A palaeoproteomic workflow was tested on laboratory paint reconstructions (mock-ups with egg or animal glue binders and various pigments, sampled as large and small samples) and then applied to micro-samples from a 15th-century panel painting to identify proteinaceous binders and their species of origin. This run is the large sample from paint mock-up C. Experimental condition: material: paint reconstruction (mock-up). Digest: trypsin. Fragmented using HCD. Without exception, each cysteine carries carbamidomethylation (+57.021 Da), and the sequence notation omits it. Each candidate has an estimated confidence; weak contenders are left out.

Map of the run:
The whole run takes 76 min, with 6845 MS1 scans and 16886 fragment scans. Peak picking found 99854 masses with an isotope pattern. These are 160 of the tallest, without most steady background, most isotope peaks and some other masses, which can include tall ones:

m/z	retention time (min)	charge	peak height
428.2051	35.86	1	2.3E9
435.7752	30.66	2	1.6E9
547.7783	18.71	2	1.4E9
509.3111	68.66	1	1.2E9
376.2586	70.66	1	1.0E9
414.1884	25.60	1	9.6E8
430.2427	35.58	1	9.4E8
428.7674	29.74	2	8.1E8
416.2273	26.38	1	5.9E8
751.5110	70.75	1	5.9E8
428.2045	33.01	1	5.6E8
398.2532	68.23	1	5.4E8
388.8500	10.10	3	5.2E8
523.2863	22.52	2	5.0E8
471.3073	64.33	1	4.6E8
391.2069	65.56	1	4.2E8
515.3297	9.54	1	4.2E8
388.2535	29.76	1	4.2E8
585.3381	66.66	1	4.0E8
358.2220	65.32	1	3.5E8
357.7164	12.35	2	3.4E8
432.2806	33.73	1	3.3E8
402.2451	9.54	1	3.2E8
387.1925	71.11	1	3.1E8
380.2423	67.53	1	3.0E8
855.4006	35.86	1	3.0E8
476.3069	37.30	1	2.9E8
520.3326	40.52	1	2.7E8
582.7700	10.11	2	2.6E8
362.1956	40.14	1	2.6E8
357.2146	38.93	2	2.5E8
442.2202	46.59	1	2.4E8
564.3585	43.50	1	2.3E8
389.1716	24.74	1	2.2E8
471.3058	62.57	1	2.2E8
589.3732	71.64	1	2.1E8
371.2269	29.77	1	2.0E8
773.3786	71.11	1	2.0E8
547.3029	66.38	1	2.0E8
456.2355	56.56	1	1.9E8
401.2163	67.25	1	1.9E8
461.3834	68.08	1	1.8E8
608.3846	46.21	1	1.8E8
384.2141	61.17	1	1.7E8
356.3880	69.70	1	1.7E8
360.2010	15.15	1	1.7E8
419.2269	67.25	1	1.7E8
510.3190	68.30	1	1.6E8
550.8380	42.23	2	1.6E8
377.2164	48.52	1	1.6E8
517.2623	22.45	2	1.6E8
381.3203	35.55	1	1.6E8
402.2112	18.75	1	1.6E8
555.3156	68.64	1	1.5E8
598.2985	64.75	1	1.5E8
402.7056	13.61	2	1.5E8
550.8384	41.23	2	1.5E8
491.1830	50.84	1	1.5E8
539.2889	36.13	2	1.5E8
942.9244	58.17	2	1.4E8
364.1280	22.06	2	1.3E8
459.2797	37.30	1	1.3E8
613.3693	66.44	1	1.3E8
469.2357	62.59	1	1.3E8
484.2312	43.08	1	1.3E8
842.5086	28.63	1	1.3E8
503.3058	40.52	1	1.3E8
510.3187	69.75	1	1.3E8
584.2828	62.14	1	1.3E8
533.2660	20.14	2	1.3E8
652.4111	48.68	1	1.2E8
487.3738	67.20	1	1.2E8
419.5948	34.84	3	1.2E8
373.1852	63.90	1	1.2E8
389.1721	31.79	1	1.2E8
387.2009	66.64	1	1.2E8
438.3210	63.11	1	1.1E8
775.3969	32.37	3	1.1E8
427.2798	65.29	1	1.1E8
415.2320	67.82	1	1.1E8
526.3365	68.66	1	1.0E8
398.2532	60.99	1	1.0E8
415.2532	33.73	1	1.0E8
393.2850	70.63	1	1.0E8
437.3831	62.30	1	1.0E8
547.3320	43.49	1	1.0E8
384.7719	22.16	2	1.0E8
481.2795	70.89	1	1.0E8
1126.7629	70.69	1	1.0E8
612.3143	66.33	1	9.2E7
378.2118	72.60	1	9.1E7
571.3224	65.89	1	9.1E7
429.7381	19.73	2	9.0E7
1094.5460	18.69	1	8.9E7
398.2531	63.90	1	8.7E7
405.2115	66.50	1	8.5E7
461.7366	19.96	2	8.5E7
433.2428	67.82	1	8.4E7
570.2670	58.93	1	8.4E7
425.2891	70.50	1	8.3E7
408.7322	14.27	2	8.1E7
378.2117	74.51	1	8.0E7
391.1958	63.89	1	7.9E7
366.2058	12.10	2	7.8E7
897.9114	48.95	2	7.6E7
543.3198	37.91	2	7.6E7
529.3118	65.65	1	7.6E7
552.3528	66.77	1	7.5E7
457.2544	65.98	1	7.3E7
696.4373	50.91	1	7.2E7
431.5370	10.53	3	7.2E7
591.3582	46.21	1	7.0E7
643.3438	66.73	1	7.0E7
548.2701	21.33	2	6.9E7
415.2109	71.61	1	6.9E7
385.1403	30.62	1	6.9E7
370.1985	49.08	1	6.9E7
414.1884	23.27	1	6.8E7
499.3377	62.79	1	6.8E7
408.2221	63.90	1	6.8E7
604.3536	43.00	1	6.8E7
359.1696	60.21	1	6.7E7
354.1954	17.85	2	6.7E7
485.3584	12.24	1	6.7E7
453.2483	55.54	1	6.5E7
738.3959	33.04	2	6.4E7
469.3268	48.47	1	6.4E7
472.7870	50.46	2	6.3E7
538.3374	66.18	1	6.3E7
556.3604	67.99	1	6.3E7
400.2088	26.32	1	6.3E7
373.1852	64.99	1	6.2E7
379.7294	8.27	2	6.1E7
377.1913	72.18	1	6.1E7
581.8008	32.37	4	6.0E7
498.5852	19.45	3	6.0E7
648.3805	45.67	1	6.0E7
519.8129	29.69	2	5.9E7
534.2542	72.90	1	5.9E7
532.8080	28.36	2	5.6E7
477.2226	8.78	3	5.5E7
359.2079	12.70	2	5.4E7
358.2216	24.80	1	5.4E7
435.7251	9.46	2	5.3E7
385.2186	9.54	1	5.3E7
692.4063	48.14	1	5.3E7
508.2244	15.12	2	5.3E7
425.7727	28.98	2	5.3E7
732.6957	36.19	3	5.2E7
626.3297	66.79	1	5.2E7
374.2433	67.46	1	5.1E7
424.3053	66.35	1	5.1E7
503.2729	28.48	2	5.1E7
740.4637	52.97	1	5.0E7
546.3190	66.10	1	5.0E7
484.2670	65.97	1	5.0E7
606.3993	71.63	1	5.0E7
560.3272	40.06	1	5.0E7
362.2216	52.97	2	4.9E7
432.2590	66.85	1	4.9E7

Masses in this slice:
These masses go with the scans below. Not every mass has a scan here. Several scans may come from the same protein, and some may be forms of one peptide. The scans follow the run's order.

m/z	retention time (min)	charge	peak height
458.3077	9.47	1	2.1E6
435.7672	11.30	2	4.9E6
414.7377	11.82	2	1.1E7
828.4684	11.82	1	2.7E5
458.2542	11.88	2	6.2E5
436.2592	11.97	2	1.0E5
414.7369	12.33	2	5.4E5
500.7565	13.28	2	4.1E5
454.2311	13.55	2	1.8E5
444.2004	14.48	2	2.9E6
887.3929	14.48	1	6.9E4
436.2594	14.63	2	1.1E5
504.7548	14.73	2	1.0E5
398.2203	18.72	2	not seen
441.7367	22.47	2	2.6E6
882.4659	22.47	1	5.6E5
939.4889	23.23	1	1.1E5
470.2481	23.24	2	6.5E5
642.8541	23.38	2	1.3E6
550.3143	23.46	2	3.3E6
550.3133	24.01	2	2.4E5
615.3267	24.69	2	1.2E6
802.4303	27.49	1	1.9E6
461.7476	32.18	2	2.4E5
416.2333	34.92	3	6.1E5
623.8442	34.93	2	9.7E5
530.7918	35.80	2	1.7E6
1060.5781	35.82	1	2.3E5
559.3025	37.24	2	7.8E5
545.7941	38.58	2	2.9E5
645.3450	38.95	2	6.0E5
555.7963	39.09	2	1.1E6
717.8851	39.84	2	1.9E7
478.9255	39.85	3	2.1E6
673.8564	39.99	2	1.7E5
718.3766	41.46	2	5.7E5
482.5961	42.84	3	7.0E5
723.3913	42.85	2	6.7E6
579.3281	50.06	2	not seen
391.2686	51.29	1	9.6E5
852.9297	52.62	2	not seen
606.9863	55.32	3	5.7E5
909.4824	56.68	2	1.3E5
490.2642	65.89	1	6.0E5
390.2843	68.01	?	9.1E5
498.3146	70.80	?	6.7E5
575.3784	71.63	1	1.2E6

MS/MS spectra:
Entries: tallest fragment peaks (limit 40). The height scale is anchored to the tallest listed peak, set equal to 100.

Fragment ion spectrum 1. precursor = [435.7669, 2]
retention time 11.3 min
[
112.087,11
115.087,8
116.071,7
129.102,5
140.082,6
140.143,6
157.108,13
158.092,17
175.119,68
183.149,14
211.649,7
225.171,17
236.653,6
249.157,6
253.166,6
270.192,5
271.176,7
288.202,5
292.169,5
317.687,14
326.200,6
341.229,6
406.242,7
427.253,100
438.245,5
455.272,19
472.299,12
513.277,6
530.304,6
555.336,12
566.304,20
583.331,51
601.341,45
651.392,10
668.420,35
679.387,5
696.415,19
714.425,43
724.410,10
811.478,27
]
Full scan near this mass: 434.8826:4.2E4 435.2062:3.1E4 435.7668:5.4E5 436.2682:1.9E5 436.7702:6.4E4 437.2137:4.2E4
Candidate: RIANQIR
Match confidence: 99%
From: Vitellogenin-2 (VTG2, P02845, Gallus gallus)
Fragment ions: y1 (175.119); y2 (288.202); y4 (530.304); y5 (601.341); y6 (714.425); b2 (270.192); b3 (341.229); b4 (455.272); b5 (583.331); b5^2+ (292.169); b6 (696.415); y1-H2O (157.108); y1-NH3 (158.092); y2-NH3 (271.176); y4-NH3 (513.277); b2-NH3 (253.166); b4-NH3 (438.245); b5-NH3 (566.304); b6-NH3 (679.387); a5 (555.336); a6 (668.420); parent-NH3^2+ (427.253); Imm-R-NH3 (112.087)

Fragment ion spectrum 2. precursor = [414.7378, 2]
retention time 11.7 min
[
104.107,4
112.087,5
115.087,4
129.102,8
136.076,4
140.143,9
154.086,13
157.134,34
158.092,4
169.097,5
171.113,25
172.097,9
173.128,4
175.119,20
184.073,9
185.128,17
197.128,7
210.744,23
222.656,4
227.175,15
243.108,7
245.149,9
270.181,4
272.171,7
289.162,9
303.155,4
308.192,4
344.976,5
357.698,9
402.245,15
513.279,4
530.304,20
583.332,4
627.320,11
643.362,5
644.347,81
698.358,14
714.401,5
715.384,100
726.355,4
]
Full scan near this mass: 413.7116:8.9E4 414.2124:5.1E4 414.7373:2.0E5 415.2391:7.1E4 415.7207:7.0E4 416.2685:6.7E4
Candidate: IANQIRN
Match confidence: 99%
From: Vitellogenin-2 (VTG2, P02845, Gallus gallus)
Fragment ions: y2 (289.162); y3 (402.245); y4 (530.304); y5 (644.347); y6 (715.384); b2 (185.128); y4-NH3 (513.279); y5-NH3 (627.320); y6-NH3 (698.358); a2 (157.134); int(NQ) (243.108); Imm-R-NH3 (112.087)

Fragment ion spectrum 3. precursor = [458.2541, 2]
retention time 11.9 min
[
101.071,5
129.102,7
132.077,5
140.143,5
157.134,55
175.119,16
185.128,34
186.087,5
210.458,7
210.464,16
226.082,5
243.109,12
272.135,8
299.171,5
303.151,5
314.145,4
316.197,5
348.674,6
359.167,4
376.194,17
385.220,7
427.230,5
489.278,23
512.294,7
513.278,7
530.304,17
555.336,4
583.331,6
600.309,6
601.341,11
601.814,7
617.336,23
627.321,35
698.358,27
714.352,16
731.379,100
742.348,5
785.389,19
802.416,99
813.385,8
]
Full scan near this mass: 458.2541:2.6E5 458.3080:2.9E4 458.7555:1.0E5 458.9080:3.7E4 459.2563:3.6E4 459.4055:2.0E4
Relative to scan 2, the neutral mass is about 87.03 Da heavier. Shared peaks include scan 2's b2. Shifted by that mass: scan 2's y2 to 376.194 (y3 here), y3 to 489.278 (y4 here), y4 to 617.336 (y5 here), y5 to 731.379 (y6 here), y6 to 802.416 (y7 here).
Candidate: IANQIRNS
Match confidence: 99%
From: Vitellogenin-2 (VTG2, P02845, Gallus gallus)
Fragment ions: y3 (376.194); y4 (489.278); y5 (617.336); y6 (731.379); y7 (802.416); b2 (185.128); b3 (299.171); b4 (427.230); y3-NH3 (359.167); y5-NH3 (600.309); y6-NH3 (714.352); y7-NH3 (785.389); a2 (157.134); int(AN) (186.087); int(NQ) (243.109); int(ANQ) (314.145); int(NQIR) (512.294); Imm-Q (101.071)

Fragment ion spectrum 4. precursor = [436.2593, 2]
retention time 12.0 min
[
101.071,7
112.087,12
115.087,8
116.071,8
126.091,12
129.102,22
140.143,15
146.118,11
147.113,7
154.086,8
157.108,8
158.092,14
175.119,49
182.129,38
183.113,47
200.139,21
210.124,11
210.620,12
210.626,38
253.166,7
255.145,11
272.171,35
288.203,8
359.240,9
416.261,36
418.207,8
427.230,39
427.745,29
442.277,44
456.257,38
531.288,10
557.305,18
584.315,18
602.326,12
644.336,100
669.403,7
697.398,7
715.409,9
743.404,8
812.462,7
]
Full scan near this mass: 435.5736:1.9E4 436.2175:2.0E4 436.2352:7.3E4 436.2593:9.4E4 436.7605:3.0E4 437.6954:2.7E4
Against scan 1, the neutral mass is about 0.98 Da heavier. The peaks in common include that scan's y1 and y2. Moved by the same mass: that scan's b4 to 456.257, b5 to 584.315, b6 to 697.398, y4 to 531.288, y5 to 602.326.
Candidate: RIAN[Deamidated]QIR
Match confidence: 99%
From: Vitellogenin-2 (VTG2, P02845, Gallus gallus)
Fragment ions: y1 (175.119); y2 (288.203); y3 (416.261); y4 (531.288); y5 (602.326); y6 (715.409); b4 (456.257); b5 (584.315); b6 (697.398); y1-H2O (157.108); y1-NH3 (158.092); b2-NH3 (253.166); a6 (669.403); parent-NH3^2+ (427.745); Imm-Q (101.071); Imm-R-NH3 (112.087)

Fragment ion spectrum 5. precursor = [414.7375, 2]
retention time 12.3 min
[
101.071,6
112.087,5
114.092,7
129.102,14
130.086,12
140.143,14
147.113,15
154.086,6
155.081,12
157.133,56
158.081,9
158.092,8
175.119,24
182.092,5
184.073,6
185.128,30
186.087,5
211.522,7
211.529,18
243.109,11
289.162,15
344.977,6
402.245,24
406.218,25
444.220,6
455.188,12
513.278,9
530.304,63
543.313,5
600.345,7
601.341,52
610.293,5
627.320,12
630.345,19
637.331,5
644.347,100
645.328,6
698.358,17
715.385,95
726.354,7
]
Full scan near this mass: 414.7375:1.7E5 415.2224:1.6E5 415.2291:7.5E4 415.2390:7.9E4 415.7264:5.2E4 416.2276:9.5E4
The same precursor as scan 2. Recurring here: that scan's b2, y2, y3, y4, y5 and y6.
Candidate: IANQIRN
Match confidence: 99%
From: Vitellogenin-2 (VTG2, P02845, Gallus gallus)
Fragment ions: y2 (289.162); y3 (402.245); y4 (530.304); y5 (644.347); y6 (715.385); b2 (185.128); y4-NH3 (513.278); y5-NH3 (627.320); y6-NH3 (698.358); a2 (157.133); int(AN-CO) (158.092); int(AN) (186.087); int(NQ) (243.109); Imm-Q (101.071); Imm-R-NH3 (112.087)

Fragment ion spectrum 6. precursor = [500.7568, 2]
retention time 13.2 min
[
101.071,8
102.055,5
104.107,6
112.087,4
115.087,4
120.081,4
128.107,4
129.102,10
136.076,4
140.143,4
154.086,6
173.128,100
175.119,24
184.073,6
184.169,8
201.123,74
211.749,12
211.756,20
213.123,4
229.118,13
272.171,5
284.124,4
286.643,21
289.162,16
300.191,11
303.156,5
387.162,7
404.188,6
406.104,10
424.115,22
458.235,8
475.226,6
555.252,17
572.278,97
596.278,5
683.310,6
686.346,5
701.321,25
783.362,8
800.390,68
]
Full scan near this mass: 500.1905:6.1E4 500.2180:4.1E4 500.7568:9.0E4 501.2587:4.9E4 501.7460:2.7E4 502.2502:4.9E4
Candidate: TVVEPADRN
Match confidence: 99%
From: Vitellogenin-2 (VTG2, P02845, Gallus gallus)
Fragment ions: y2 (289.162); y3 (404.188); y4 (475.226); y5 (572.278); y5^2+ (286.643); y6 (701.321); y7 (800.390); b2 (201.123); b3 (300.191); y3-NH3 (387.162); y5-NH3 (555.252); y6-H2O (683.310); y7-NH3 (783.362); a2 (173.128); int(VE) (229.118); int(PAD) (284.124); Imm-E (102.055); Imm-R-NH3 (112.087)

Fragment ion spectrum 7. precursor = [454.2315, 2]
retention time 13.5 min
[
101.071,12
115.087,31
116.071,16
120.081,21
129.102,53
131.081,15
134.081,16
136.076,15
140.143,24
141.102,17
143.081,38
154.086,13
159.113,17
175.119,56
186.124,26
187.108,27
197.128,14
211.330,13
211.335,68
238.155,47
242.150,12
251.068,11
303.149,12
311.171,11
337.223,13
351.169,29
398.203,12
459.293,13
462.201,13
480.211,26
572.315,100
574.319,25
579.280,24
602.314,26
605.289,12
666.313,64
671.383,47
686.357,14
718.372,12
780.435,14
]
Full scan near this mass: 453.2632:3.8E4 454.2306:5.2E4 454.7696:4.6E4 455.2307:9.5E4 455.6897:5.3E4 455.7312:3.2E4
Candidate: AAVSVEGKM[Oxidation]
Match confidence: 99%
From: Vitellogenin-2 (VTG2, P02845, Gallus gallus)
Fragment ions: y3 (351.169); y4 (480.211); y5 (579.280); y6 (666.313); b2 (143.081); b3 (242.150); y4-H2O (462.201); y6-CH4SO (602.314); b4-H2O (311.171); a2 (115.087)

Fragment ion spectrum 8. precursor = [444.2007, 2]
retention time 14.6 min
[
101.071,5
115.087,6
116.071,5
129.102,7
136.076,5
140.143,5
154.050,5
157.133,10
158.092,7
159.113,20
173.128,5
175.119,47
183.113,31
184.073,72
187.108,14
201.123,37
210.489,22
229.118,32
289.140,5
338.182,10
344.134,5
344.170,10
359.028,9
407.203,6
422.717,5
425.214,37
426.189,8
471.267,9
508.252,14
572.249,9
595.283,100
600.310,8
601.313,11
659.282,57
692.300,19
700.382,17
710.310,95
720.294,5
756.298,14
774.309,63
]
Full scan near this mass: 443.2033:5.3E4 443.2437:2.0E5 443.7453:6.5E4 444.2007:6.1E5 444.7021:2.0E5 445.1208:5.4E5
Candidate: LDSM[Oxidation]SYR
Match confidence: 99%
From: Vitellogenin-2 (VTG2, P02845, Gallus gallus)
Fragment ions: y1 (175.119); y2 (338.182); y3 (425.214); y4 (572.249); y5 (659.282); y6 (774.309); b2 (229.118); y1-NH3 (158.092); y3-H2O (407.203); y4-CH4SO (508.252); y5-CH4SO (595.283); y6-CH4SO (710.310); y6-H2O (756.298); a2 (201.123); Imm-Y (136.076)

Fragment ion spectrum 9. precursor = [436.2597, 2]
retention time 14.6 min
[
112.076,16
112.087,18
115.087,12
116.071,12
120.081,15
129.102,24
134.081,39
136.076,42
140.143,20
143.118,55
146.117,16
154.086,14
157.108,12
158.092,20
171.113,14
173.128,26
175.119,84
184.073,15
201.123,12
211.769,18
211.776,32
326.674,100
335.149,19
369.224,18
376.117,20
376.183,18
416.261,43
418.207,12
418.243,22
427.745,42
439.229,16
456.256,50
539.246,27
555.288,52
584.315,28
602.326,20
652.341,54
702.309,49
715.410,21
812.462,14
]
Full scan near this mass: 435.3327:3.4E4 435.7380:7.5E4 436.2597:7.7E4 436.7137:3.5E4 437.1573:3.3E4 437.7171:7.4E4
Same precursor as scan 4, but 3 min later. Shared peaks include that scan's b4, b5, y1, y3, y5 and y6.
Candidate: RIAN[Deamidated]QIR
Match confidence: 99%
From: Vitellogenin-2 (VTG2, P02845, Gallus gallus)
Fragment ions: y1 (175.119); y3 (416.261); y5 (602.326); y6 (715.410); b4 (456.256); b5 (584.315); y1-H2O (157.108); y1-NH3 (158.092); b4-NH3 (439.229); parent-NH3^2+ (427.745); Imm-R-NH3 (112.087)

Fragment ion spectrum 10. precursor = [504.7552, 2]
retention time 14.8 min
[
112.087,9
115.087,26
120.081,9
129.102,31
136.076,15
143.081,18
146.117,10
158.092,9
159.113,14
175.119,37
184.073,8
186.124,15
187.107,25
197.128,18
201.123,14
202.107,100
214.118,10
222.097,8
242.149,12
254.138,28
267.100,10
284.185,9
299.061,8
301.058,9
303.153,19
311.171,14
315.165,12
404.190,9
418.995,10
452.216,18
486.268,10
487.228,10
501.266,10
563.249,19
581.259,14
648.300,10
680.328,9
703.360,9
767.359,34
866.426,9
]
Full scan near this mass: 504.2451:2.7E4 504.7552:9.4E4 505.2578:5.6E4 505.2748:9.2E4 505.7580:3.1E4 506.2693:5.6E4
Against scan 7, this peptide measures about 101.05 Da heavier. Recurring here: scan 7's b2 and b3. Moved by the same mass: that scan's y3 to 452.216 (y4 here), y4 to 581.259 (y5 here), y5 to 680.328 (y6 here), y6 to 767.359 (y7 here).
Candidate: AAVSVEGKM[Oxidation]T
Match confidence: 99%
From: Vitellogenin-2 (VTG2, P02845, Gallus gallus)
Fragment ions: y2 (267.100); y4 (452.216); y5 (581.259); y6 (680.328); y7 (767.359); y8 (866.426); b2 (143.081); b3 (242.149); y5-H2O (563.249); y7-CH4SO (703.360); b4-H2O (311.171); a2 (115.087); int(EGK) (315.165)

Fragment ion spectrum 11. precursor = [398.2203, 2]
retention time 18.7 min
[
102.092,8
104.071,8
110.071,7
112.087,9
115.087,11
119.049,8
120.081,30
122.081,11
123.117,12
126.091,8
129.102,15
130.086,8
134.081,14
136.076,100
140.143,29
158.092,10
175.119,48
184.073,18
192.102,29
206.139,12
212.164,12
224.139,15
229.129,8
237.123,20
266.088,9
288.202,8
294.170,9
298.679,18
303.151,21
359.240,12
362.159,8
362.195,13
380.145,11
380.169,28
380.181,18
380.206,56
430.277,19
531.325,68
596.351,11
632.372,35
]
Candidate: YTTALAR
Match confidence: 99%
From: Vitellogenin-2 (VTG2, P02845, Gallus gallus)
Fragment ions: y1 (175.119); y3 (359.240); y4 (430.277); y5 (531.325); y6 (632.372); y1-NH3 (158.092); y2-NH3 (229.129); a2 (237.123); Imm-R-NH3 (112.087); Imm-Y (136.076)

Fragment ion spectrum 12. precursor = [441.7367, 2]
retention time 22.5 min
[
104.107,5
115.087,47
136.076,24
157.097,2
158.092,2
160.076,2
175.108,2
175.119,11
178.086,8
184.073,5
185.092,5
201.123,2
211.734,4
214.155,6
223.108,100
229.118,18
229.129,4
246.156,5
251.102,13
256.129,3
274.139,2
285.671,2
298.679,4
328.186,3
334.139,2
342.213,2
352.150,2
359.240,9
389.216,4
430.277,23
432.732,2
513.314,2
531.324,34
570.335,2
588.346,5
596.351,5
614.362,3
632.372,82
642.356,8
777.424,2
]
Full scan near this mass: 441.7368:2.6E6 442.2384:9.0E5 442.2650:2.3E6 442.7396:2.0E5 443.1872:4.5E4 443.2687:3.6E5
Relative to scan 11, the neutral mass is about 87.03 Da heavier. Shared peaks include that scan's y1, y3, y4, y5 and y6.
Candidate: SYTTALAR
Match confidence: 99%
From: Vitellogenin-2 (VTG2, P02845, Gallus gallus)
Fragment ions: y1 (175.119); y2 (246.156); y3 (359.240); y4 (430.277); y5 (531.324); y6 (632.372); b2 (251.102); b3 (352.150); y1-NH3 (158.092); y2-NH3 (229.129); y3-NH3 (342.213); y5-H2O (513.314); y6-H2O (614.362); y7-H2O (777.424); y7-H2O^2+ (389.216); b3-H2O (334.139); a2 (223.108); parent-H2O^2+ (432.732); int(TTA-H2O) (256.129); int(TTA) (274.139); Imm-Y (136.076)

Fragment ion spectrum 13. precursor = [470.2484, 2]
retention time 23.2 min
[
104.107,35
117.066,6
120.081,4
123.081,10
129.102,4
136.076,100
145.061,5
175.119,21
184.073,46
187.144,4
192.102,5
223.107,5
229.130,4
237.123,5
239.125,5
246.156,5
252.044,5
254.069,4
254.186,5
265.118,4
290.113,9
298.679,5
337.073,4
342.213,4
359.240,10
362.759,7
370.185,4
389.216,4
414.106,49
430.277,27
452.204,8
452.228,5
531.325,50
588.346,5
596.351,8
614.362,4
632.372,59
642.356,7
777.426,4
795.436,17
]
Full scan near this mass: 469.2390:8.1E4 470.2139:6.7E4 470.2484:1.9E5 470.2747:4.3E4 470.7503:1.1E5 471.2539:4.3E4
Relative to scan 12, the neutral mass is about 57.02 Da heavier. The peaks in common include that scan's y1, y2, y3, y4, y5 and y6.
Candidate: GSYTTALAR
Match confidence: 99%
From: Vitellogenin-2 (VTG2, P02845, Gallus gallus)
Fragment ions: y1 (175.119); y2 (246.156); y3 (359.240); y4 (430.277); y5 (531.325); y6 (632.372); y7 (795.436); b2 (145.061); y2-NH3 (229.130); y3-NH3 (342.213); y6-H2O (614.362); y7-H2O (777.426); y7-H2O^2+ (389.216); b3-H2O (290.113); a2 (117.066); int(YT-CO) (237.123); int(YT) (265.118); Imm-Y (136.076)

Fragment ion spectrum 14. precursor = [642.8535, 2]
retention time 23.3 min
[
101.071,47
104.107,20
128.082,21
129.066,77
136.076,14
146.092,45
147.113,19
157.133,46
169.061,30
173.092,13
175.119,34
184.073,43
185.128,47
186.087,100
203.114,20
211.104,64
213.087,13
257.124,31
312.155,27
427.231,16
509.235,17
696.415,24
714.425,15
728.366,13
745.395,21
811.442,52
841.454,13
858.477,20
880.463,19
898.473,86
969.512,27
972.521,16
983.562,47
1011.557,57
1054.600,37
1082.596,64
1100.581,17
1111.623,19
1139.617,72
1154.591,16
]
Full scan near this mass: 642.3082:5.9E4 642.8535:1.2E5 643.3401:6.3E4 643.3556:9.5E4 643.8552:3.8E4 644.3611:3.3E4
Against scan 3, this peptide measures about 369.20 Da heavier. Shared peaks include that scan's b2 and b4. Moved by the same mass: that scan's y3 to 745.395 (y7 here), y4 to 858.477 (y8 here), y6 to 1100.581 (y10 here).
Candidate: IANQIRNSIAGQ
Match confidence: 85%
From: Vitellogenin-2 (VTG2, P02845, Gallus gallus)
Fragment ions: y7 (745.395); y8 (858.477); y10 (1100.581); b2 (185.128); b4 (427.231); b6 (696.415); y1-H2O (129.066); y2-H2O (186.087); y3-H2O (257.124); y7-NH3 (728.366); y8-NH3 (841.454); y9-NH3 (969.512); y11-NH3 (1154.591); b8-NH3 (880.463); a2 (157.133); Imm-Q (101.071)

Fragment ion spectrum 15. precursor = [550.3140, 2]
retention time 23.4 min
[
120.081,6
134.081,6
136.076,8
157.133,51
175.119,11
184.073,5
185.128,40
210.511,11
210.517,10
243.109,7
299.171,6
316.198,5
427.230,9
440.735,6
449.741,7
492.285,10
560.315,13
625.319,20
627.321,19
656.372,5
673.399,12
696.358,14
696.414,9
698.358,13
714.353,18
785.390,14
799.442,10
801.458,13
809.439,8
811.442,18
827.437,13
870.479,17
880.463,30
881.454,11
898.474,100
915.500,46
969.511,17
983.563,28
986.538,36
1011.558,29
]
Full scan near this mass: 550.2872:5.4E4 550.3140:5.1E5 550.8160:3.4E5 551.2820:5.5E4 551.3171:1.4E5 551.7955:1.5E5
Relative to scan 3, this peptide measures about 184.12 Da heavier. Recurring here: that scan's b2, b3 and b4. Moved by the same mass: scan 3's y3 to 560.315 (y5 here), y4 to 673.399 (y6 here), y5 to 801.458 (y7 here), y6 to 915.500 (y8 here), y7 to 986.538 (y9 here).
Candidate: IANQIRNSIA
Match confidence: 99%
From: Vitellogenin-2 (VTG2, P02845, Gallus gallus)
Fragment ions: y5 (560.315); y6 (673.399); y7 (801.458); y8 (915.500); y9 (986.538); b2 (185.128); b3 (299.171); b4 (427.230); b6 (696.414); y6-NH3 (656.372); y8-NH3 (898.474); y8-NH3^2+ (449.741); y9-NH3 (969.511); b8-NH3 (880.463); b8-NH3^2+ (440.735); a2 (157.133); int(NQ) (243.109)

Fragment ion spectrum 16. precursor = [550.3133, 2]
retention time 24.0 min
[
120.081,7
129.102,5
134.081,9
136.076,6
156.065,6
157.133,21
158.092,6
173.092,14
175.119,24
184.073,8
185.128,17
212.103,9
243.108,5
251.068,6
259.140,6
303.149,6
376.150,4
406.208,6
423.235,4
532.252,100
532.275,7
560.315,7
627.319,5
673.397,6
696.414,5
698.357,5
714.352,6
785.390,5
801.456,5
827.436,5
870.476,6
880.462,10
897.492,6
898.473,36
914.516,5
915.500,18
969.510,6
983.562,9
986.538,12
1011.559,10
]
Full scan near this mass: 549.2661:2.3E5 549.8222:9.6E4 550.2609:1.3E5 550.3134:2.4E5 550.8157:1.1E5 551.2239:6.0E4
The same precursor as scan 15. The peaks in common include scan 15's b2, b6, y5, y6, y7, y8 and y9.
Candidate: IANQIRNSIA
Match confidence: 99%
From: Vitellogenin-2 (VTG2, P02845, Gallus gallus)
Fragment ions: y5 (560.315); y6 (673.397); y7 (801.456); y8 (915.500); y9 (986.538); b2 (185.128); b6 (696.414); b8 (897.492); y8-NH3 (898.473); y9-NH3 (969.510); b8-NH3 (880.462); a2 (157.133)

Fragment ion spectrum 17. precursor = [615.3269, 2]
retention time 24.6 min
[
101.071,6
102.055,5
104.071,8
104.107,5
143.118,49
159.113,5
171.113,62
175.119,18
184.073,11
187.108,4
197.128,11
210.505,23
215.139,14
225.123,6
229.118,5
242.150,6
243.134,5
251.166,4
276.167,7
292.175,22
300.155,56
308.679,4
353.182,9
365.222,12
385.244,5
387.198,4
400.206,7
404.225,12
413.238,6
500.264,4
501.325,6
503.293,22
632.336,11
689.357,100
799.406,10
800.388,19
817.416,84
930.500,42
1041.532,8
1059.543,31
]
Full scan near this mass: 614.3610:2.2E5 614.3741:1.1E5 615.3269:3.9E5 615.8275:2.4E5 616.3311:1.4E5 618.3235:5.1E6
Candidate: AVEIQGEVQTR
Match confidence: 99%
From: Vitellogenin-2 (VTG2, P02845, Gallus gallus)
Fragment ions: y1 (175.119); y2 (276.167); y3 (404.225); y4 (503.293); y5 (632.336); y6 (689.357); y7 (817.416); y8 (930.500); y9 (1059.543); b2 (171.113); b3 (300.155); b4 (413.238); y3-NH3 (387.198); y7-H2O (799.406); y7-NH3 (800.388); y7-H2O^2+ (400.206); y9-H2O (1041.532); a2 (143.118); a4 (385.244); int(EI-CO) (215.139); int(EI-H2O) (225.123); int(VE) (229.118); int(IQ) (242.150); int(EI) (243.134); Imm-Q (101.071); Imm-E (102.055)

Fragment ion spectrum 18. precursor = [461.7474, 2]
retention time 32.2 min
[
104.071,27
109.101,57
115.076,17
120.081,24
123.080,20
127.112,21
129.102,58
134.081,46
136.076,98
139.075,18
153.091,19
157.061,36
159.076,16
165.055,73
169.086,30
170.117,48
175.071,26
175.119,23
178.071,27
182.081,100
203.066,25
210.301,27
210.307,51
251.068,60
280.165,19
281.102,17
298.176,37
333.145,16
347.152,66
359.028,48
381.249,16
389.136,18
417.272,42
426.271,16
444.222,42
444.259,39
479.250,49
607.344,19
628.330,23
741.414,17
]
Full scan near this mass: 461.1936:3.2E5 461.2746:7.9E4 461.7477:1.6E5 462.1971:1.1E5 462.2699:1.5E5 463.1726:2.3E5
Candidate: SDLKPSLY
Match confidence: 99%
From: Vitellogenin-2 (VTG2, P02845, Gallus gallus)
Fragment ions: y1 (182.081); y4 (479.250); y5 (607.344); b2 (203.066); b6 (628.330); b7 (741.414); a2 (175.071); int(PSL-H2O) (280.165); int(PSL) (298.176); int(LKPS) (426.271); Imm-Y (136.076)

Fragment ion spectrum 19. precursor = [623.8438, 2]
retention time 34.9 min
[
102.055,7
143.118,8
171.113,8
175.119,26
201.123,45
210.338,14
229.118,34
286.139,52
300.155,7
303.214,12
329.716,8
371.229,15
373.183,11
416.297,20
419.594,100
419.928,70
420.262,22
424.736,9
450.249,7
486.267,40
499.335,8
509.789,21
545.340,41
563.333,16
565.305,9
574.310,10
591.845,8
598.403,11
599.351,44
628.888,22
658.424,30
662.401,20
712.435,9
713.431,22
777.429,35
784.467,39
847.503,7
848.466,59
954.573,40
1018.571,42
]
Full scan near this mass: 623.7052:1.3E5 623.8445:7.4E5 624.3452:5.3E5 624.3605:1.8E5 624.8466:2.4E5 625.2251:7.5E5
Candidate: VEGLADVIM[Oxidation]KR
Match confidence: 99%
From: Vitellogenin-2 (VTG2, P02845, Gallus gallus)
Fragment ions: y1 (175.119); y2 (303.214); y3 (450.249); y4 (563.333); y5 (662.401); y6 (777.429); y7 (848.466); y7^2+ (424.736); y9 (1018.571); y9^2+ (509.789); y10^2+ (574.310); b2 (229.118); b3 (286.139); y4-CH4SO (499.335); y5-CH4SO (598.403); y6-CH4SO (713.431); y7-CH4SO (784.467); y9-CH4SO (954.573); y10-H2O^2+ (565.305); a2 (201.123); parent-CH4SO^2+ (591.845); int(EGL) (300.155); Imm-E (102.055)

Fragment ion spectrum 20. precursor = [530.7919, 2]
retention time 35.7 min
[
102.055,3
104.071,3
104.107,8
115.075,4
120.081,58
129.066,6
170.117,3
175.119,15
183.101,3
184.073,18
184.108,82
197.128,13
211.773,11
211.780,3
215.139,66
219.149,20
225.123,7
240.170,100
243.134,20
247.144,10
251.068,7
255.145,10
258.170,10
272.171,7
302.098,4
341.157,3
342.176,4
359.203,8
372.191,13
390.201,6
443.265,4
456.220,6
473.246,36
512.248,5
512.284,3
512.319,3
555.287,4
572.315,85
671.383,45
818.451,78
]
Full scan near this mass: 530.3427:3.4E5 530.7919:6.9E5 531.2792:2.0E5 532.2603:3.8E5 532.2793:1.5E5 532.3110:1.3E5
Candidate: EIFVVNSPR
Match confidence: 99%
From: Vitellogenin-2 (VTG2, P02845, Gallus gallus)
Fragment ions: y1 (175.119); y2 (272.171); y3 (359.203); y4 (473.246); y5 (572.315); y6 (671.383); y7 (818.451); b2 (243.134); b3 (390.201); y2-NH3 (255.145); y3-NH3 (342.176); y4-NH3 (456.220); y5-NH3 (555.287); b2-H2O (225.123); b3-H2O (372.191); a1 (102.055); a2 (215.139); int(FV-CO) (219.149); int(FV) (247.144); Imm-F (120.081)

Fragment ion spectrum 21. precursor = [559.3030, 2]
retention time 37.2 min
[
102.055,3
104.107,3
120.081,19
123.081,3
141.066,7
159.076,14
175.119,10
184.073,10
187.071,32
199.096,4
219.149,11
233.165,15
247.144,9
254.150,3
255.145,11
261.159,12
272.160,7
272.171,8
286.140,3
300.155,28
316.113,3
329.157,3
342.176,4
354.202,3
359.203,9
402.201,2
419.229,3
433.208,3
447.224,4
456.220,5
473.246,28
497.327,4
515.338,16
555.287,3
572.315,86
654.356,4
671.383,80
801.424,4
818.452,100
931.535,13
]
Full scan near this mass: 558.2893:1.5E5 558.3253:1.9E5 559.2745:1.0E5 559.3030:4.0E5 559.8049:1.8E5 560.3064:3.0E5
Against scan 20, the neutral mass is about 57.02 Da heavier. The peaks in common include that scan's y1, y2, y3, y4, y5, y6 and y7. Moved by the same mass: that scan's b2 to 300.155 (b3 here), b3 to 447.224 (b4 here).
Candidate: GEIFVVNSPR
Match confidence: 99%
From: Vitellogenin-2 (VTG2, P02845, Gallus gallus)
Fragment ions: y1 (175.119); y2 (272.171); y3 (359.203); y4 (473.246); y5 (572.315); y6 (671.383); y7 (818.452); y8 (931.535); b2 (187.071); b3 (300.155); b4 (447.224); y2-NH3 (255.145); y3-NH3 (342.176); y4-NH3 (456.220); y5-NH3 (555.287); y6-NH3 (654.356); y7-NH3 (801.424); a2 (159.076); a3 (272.160); a4 (419.229); int(FV-CO) (219.149); int(IF-CO) (233.165); int(FV) (247.144); int(IF) (261.159); Imm-E (102.055); Imm-F (120.081)

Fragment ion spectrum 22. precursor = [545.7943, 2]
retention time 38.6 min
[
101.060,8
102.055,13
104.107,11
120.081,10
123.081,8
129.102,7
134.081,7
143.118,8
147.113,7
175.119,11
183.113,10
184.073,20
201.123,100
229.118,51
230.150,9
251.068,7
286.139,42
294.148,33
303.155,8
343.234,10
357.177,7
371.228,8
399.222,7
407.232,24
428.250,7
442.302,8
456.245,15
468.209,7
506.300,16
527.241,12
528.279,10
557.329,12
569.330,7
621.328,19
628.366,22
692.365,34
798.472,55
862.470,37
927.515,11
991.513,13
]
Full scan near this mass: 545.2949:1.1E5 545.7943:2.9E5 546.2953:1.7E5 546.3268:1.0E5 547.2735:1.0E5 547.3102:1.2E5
Compared with scan 19, this peptide measures about 156.10 Da lighter. The peaks in common include scan 19's b2 and b3. Shifted by that mass: scan 19's y2 to 147.113 (y1 here), y3 to 294.148 (y2 here), y4 to 407.232 (y3 here), y5 to 506.300 (y4 here), y6 to 621.328 (y5 here).
Candidate: VEGLADVIM[Oxidation]K
Match confidence: 99%
From: Vitellogenin-2 (VTG2, P02845, Gallus gallus)
Fragment ions: y1 (147.113); y2 (294.148); y3 (407.232); y4 (506.300); y5 (621.328); y6 (692.365); y8 (862.470); y9 (991.513); b2 (229.118); b3 (286.139); b4 (399.222); y1-H2O (129.102); y2-CH4SO (230.150); y3-CH4SO (343.234); y4-CH4SO (442.302); y5-CH4SO (557.329); y6-CH4SO (628.366); y8-CH4SO (798.472); y9-CH4SO (927.515); a2 (201.123); a4 (371.228); int(GLAD) (357.177); Imm-E (102.055)

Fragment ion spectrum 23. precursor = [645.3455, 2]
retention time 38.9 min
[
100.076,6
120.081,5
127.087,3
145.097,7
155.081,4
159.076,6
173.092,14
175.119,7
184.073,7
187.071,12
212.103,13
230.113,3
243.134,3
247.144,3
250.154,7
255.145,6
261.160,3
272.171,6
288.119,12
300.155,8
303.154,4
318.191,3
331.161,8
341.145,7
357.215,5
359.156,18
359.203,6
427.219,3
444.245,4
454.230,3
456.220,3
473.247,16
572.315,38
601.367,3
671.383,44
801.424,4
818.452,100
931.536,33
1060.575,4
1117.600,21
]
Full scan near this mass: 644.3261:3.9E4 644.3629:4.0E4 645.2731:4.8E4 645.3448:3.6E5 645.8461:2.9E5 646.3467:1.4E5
Against scan 21, this peptide measures about 172.09 Da heavier. Shared peaks include that scan's y1, y2, y3, y4, y5, y6, y7 and y8. Moved by the same mass: scan 21's b2 to 359.156 (b4 here).
Candidate: ATGEIFVVNSPR
Match confidence: 99%
From: Vitellogenin-2 (VTG2, P02845, Gallus gallus)
Fragment ions: y1 (175.119); y2 (272.171); y3 (359.203); y4 (473.247); y5 (572.315); y6 (671.383); y7 (818.452); y8 (931.536); y9 (1060.575); y10 (1117.600); b2 (173.092); b3 (230.113); b4 (359.156); y2-NH3 (255.145); y4-NH3 (456.220); y7-NH3 (801.424); b2-H2O (155.081); b3-H2O (212.103); b4-H2O (341.145); b5-H2O (454.230); a2 (145.097); a4 (331.161); int(TG) (159.076); int(GE) (187.071); int(EI) (243.134); int(FV) (247.144); int(IF) (261.160); int(TGE) (288.119); int(GEI) (300.155); Imm-F (120.081)

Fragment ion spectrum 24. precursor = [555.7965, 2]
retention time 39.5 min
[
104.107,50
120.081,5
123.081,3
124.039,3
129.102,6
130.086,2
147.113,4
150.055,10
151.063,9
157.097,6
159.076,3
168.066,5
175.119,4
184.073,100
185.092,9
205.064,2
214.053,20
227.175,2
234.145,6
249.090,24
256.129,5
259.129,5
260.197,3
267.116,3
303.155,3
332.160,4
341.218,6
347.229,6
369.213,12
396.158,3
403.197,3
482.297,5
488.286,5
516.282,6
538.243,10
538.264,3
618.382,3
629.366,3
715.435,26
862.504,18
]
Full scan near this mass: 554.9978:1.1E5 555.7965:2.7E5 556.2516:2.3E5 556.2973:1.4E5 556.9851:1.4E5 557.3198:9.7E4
Candidate: TM[Oxidation]FPSAIISK
Match confidence: 99%
From: Vitellogenin-2 (VTG2, P02845, Gallus gallus)
Fragment ions: y1 (147.113); y2 (234.145); y3 (347.229); y6 (618.382); y7 (715.435); y8 (862.504); b2 (249.090); b3 (396.158); y1-H2O (129.102); y1-NH3 (130.086); b2-CH4SO (185.092); b3-CH4SO (332.160); int(PSA) (256.129); int(PSAI) (369.213); int(FPSA) (403.197); int(PSAII) (482.297); Imm-F (120.081)

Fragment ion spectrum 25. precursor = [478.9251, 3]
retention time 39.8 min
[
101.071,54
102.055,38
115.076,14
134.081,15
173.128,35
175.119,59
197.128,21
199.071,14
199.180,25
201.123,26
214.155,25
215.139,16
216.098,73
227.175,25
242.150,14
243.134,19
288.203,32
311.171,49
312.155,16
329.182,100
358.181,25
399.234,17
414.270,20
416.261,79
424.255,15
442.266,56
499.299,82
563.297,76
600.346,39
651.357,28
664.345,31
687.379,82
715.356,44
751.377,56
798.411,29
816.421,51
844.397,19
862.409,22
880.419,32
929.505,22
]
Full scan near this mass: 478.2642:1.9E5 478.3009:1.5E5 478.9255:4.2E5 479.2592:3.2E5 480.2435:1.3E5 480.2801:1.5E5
Candidate: LSQLLESTM[Oxidation]QIR
Match confidence: 99%
From: Vitellogenin-2 (VTG2, P02845, Gallus gallus)
Fragment ions: y1 (175.119); y2 (288.203); y3 (416.261); y4 (563.297); y5 (664.345); y6 (751.377); y7 (880.419); b2 (201.123); b3 (329.182); b4 (442.266); y3-NH3 (399.234); y4-CH4SO (499.299); y5-CH4SO (600.346); y6-CH4SO (687.379); y7-CH4SO (816.421); y7-H2O (862.409); y8-CH4SO (929.505); b3-H2O (311.171); b3-NH3 (312.155); b4-H2O (424.255); a2 (173.128); a4 (414.270); int(LL-CO) (199.180); int(QL-CO) (214.155); int(LE-CO) (215.139); int(SQ) (216.098); int(LL) (227.175); int(QL) (242.150); int(LE) (243.134); Imm-Q (101.071); Imm-E (102.055)

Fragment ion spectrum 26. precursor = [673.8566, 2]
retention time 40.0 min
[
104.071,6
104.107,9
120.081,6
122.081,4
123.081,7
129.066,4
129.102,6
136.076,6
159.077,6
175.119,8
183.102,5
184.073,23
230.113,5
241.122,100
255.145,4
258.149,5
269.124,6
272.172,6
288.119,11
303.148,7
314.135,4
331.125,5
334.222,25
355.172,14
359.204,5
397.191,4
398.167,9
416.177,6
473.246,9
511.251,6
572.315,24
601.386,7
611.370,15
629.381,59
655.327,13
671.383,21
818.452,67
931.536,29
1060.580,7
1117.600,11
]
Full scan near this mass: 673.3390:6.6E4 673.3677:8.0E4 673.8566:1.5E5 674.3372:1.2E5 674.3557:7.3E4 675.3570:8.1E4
Compared with scan 23, the neutral mass is about 57.02 Da heavier. Shared peaks include that scan's y3, y4, y5, y6, y7, y8, y9 and y10. Shifted by that mass: that scan's b2 to 230.113 (b3 here), b4 to 416.177 (b5 here).
Candidate: GATGEIFVVNSPR
Match confidence: 99%
From: Vitellogenin-2 (VTG2, P02845, Gallus gallus)
Fragment ions: y1 (175.119); y2 (272.172); y3 (359.204); y4 (473.246); y5 (572.315); y6 (671.383); y7 (818.452); y8 (931.536); y9 (1060.580); y10 (1117.600); b2 (129.066); b3 (230.113); b5 (416.177); y2-NH3 (255.145); b4-H2O (269.124); b5-H2O (398.167); b6-H2O (511.251); int(TG) (159.077); int(TGE) (288.119); Imm-F (120.081)

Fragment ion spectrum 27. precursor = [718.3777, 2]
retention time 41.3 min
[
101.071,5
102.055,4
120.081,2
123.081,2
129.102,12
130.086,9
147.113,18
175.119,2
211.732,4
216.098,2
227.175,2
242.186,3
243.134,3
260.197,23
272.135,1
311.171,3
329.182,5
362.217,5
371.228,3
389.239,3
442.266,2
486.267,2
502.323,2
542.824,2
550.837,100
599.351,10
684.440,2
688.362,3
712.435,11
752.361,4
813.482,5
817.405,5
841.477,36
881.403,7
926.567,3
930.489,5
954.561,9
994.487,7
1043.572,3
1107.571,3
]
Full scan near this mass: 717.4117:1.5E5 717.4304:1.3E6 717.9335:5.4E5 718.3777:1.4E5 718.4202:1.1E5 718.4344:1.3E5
Relative to scan 25, this peptide measures about 0.99 Da heavier. Shared peaks include that scan's b3, b4 and y1. Moved by the same mass: scan 25's y6 to 752.361, y7 to 881.403.
Candidate: LSQLLESTM[Oxidation]Q[Deamidated]IR
Match confidence: 75%
From: Vitellogenin-2 (VTG2, P02845, Gallus gallus), if the peptide is right
Fragment ions: y1 (175.119); y6 (752.361); y7 (881.403); y8 (994.487); y9 (1107.571); b3 (329.182); b4 (442.266); y6-CH4SO (688.362); y7-CH4SO (817.405); y8-CH4SO (930.489); y9-CH4SO (1043.572); b3-H2O (311.171); Imm-Q (101.071); Imm-E (102.055)

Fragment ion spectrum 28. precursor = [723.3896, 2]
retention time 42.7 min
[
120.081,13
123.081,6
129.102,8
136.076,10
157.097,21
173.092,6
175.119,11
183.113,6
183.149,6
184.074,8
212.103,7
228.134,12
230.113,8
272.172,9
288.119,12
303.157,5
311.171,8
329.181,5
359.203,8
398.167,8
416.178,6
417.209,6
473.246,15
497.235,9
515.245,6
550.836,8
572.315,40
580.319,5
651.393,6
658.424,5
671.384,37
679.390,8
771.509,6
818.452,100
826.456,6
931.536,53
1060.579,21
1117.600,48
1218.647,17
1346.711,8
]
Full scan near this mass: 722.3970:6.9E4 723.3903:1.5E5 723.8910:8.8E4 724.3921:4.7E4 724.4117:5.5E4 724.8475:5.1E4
Relative to scan 26, this peptide measures about 99.07 Da heavier. Recurring here: scan 26's y3, y4, y5, y6, y7, y8, y9 and y10. Moved by the same mass: that scan's b2 to 228.134 (b3 here), b3 to 329.181 (b4 here), b5 to 515.245 (b6 here).
Candidate: VGATGEIFVVNSPR
Match confidence: 99%
From: Vitellogenin-2 (VTG2, P02845, Gallus gallus)
Fragment ions: y1 (175.119); y2 (272.172); y3 (359.203); y4 (473.246); y5 (572.315); y6 (671.384); y7 (818.452); y8 (931.536); y9 (1060.579); y10 (1117.600); y11 (1218.647); y13 (1346.711); b2 (157.097); b3 (228.134); b4 (329.181); b6 (515.245); b4-H2O (311.171); b6-H2O (497.235); a2 (129.102); int(AT) (173.092); int(GAT-H2O) (212.103); int(GAT) (230.113); int(TGE) (288.119); Imm-F (120.081)

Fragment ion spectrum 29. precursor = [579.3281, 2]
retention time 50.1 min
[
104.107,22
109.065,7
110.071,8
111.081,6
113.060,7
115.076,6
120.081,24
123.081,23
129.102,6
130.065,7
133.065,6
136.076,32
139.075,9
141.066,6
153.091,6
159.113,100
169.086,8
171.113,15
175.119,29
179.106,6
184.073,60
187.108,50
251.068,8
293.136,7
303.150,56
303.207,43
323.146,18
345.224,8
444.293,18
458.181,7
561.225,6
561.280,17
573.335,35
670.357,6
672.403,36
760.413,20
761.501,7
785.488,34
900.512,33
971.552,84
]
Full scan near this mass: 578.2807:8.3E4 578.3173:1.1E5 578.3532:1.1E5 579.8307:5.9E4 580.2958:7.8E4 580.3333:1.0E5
Candidate: SVADLVEVGIR
Match confidence: 99%
From: Vitellogenin-2 (VTG2, P02845, Gallus gallus)
Fragment ions: y1 (175.119); y3 (345.224); y4 (444.293); y5 (573.335); y6 (672.403); y7 (785.488); y8 (900.512); y9 (971.552); b2 (187.108); a2 (159.113); int(VA) (171.113)

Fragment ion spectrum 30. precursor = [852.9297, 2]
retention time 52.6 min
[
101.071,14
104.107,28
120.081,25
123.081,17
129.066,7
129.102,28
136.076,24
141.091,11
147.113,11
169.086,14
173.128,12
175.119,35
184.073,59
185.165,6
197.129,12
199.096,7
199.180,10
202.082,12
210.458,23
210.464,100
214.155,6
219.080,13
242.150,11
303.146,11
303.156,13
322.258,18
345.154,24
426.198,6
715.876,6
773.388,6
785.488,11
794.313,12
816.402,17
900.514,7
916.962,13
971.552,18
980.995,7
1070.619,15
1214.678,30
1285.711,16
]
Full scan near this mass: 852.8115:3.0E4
Against scan 29, the neutral mass is about 547.20 Da heavier. Recurring here: that scan's y1, y7, y8 and y9.
Candidate: M[Oxidation]ANSAGSVADLVEVGIR
Match confidence: 99%
From: Vitellogenin-2 (VTG2, P02845, Gallus gallus)
Fragment ions: y1 (175.119); y7 (785.488); y8 (900.514); y9 (971.552); y10 (1070.619); y12 (1214.678); y13 (1285.711); b2 (219.080)

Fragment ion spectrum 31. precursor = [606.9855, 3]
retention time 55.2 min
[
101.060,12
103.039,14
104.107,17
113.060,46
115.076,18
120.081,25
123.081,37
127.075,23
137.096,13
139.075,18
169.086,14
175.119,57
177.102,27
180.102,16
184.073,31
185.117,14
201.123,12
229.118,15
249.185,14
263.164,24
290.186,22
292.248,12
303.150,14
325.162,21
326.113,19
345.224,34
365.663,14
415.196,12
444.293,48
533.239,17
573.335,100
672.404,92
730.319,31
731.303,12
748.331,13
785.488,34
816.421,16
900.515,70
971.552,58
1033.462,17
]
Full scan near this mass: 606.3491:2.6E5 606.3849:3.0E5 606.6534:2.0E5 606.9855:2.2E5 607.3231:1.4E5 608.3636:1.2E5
Candidate: LM[Oxidation]ANSAGSVADLVEVGIR selected as M+1
Match confidence: 99%
From: Vitellogenin-2 (VTG2, P02845, Gallus gallus)
Fragment ions: y1 (175.119); y3 (345.224); y4 (444.293); y5 (573.335); y6 (672.404); y7 (785.488); y8 (900.515); y9 (971.552); b5 (533.239); b8 (748.331); b11 (1033.462); b8-H2O (730.319); b8-NH3 (731.303); int(DL-CO) (201.123); int(DL) (229.118)

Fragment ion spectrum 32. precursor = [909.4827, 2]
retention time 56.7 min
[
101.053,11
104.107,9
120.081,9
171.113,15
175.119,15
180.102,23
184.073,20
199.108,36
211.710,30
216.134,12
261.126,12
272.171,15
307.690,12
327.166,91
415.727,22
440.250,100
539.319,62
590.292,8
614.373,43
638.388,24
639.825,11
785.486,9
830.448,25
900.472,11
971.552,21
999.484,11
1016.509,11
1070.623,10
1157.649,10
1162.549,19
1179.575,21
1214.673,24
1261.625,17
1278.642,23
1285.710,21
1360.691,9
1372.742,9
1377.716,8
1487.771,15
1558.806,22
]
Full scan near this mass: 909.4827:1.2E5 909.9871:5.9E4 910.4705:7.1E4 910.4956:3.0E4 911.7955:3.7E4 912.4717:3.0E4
Against scan 30, the neutral mass is about 113.11 Da heavier. Shared peaks include scan 30's y1, y7, y9, y10, y12 and y13.
Candidate: LM[Oxidation]ANSAGSVADLVEVGIR
Match confidence: 90%
From: Vitellogenin-2 (VTG2, P02845, Gallus gallus)
Fragment ions: y1 (175.119); y7 (785.486); y9 (971.552); y10 (1070.623); y11 (1157.649); y12 (1214.673); y13 (1285.710); y14 (1372.742); b2 (261.126); parent-H2O^2+ (900.472)

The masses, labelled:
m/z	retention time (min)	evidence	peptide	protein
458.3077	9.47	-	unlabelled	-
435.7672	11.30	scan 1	RIANQIR	VTG2
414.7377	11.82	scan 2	IANQIRN	VTG2
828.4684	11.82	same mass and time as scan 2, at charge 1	IANQIRN	VTG2
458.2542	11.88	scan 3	IANQIRNS	VTG2
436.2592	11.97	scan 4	RIAN[Deamidated]QIR	VTG2
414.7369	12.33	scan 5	IANQIRN	VTG2
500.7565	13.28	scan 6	TVVEPADRN	VTG2
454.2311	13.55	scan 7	AAVSVEGKM[Oxidation]	VTG2
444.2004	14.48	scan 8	LDSM[Oxidation]SYR	VTG2
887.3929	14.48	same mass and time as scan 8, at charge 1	LDSM[Oxidation]SYR	VTG2
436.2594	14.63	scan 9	RIAN[Deamidated]QIR	VTG2
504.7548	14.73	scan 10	AAVSVEGKM[Oxidation]T	VTG2
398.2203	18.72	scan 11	YTTALAR	VTG2
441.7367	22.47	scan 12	SYTTALAR	VTG2
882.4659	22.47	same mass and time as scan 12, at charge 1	SYTTALAR	VTG2
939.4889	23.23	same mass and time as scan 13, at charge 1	GSYTTALAR	VTG2
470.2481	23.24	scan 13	GSYTTALAR	VTG2
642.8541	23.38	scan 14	IANQIRNSIAGQ	VTG2
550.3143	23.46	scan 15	IANQIRNSIA	VTG2
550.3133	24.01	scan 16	IANQIRNSIA	VTG2
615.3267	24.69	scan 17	AVEIQGEVQTR	VTG2
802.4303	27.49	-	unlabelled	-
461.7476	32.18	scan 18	SDLKPSLY	VTG2
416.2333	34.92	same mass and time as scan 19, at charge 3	VEGLADVIM[Oxidation]KR	VTG2
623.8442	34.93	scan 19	VEGLADVIM[Oxidation]KR	VTG2
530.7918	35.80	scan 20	EIFVVNSPR	VTG2
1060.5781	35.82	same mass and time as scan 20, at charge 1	EIFVVNSPR	VTG2
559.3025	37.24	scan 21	GEIFVVNSPR	VTG2
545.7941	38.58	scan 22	VEGLADVIM[Oxidation]K	VTG2
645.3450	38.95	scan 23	ATGEIFVVNSPR	VTG2
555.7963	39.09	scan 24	TM[Oxidation]FPSAIISK	VTG2
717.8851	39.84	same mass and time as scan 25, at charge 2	LSQLLESTM[Oxidation]QIR	VTG2
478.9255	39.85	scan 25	LSQLLESTM[Oxidation]QIR	VTG2
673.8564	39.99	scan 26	GATGEIFVVNSPR	VTG2
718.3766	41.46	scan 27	LSQLLESTM[Oxidation]Q[Deamidated]IR (uncertain)	VTG2, if the peptide is right
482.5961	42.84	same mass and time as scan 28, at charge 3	VGATGEIFVVNSPR	VTG2
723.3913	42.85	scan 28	VGATGEIFVVNSPR	VTG2
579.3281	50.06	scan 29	SVADLVEVGIR	VTG2
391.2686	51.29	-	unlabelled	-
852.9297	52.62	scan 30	M[Oxidation]ANSAGSVADLVEVGIR	VTG2
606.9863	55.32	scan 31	LM[Oxidation]ANSAGSVADLVEVGIR selected as M+1	VTG2
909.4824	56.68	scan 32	LM[Oxidation]ANSAGSVADLVEVGIR	VTG2
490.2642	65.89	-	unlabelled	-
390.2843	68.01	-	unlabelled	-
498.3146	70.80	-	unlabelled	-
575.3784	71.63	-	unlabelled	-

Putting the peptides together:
- Scans 1, 2, 3, 4, 5, 6, 7, 8, 9, 10, 11, 12, 13, 14, 15, 16, 17, 18, 19, 20, 21, 22, 23, 24, 25, 26, 28, 29, 30, 31 and 32: 26 peptides of Vitellogenin-2 (VTG2, P02845, Gallus gallus). These scans cover residues 620-626, 642-694, 754-762, 767-779, 804-822, 831-850 and 867-877 of its 1850 residues. Scan 27 may belong here too.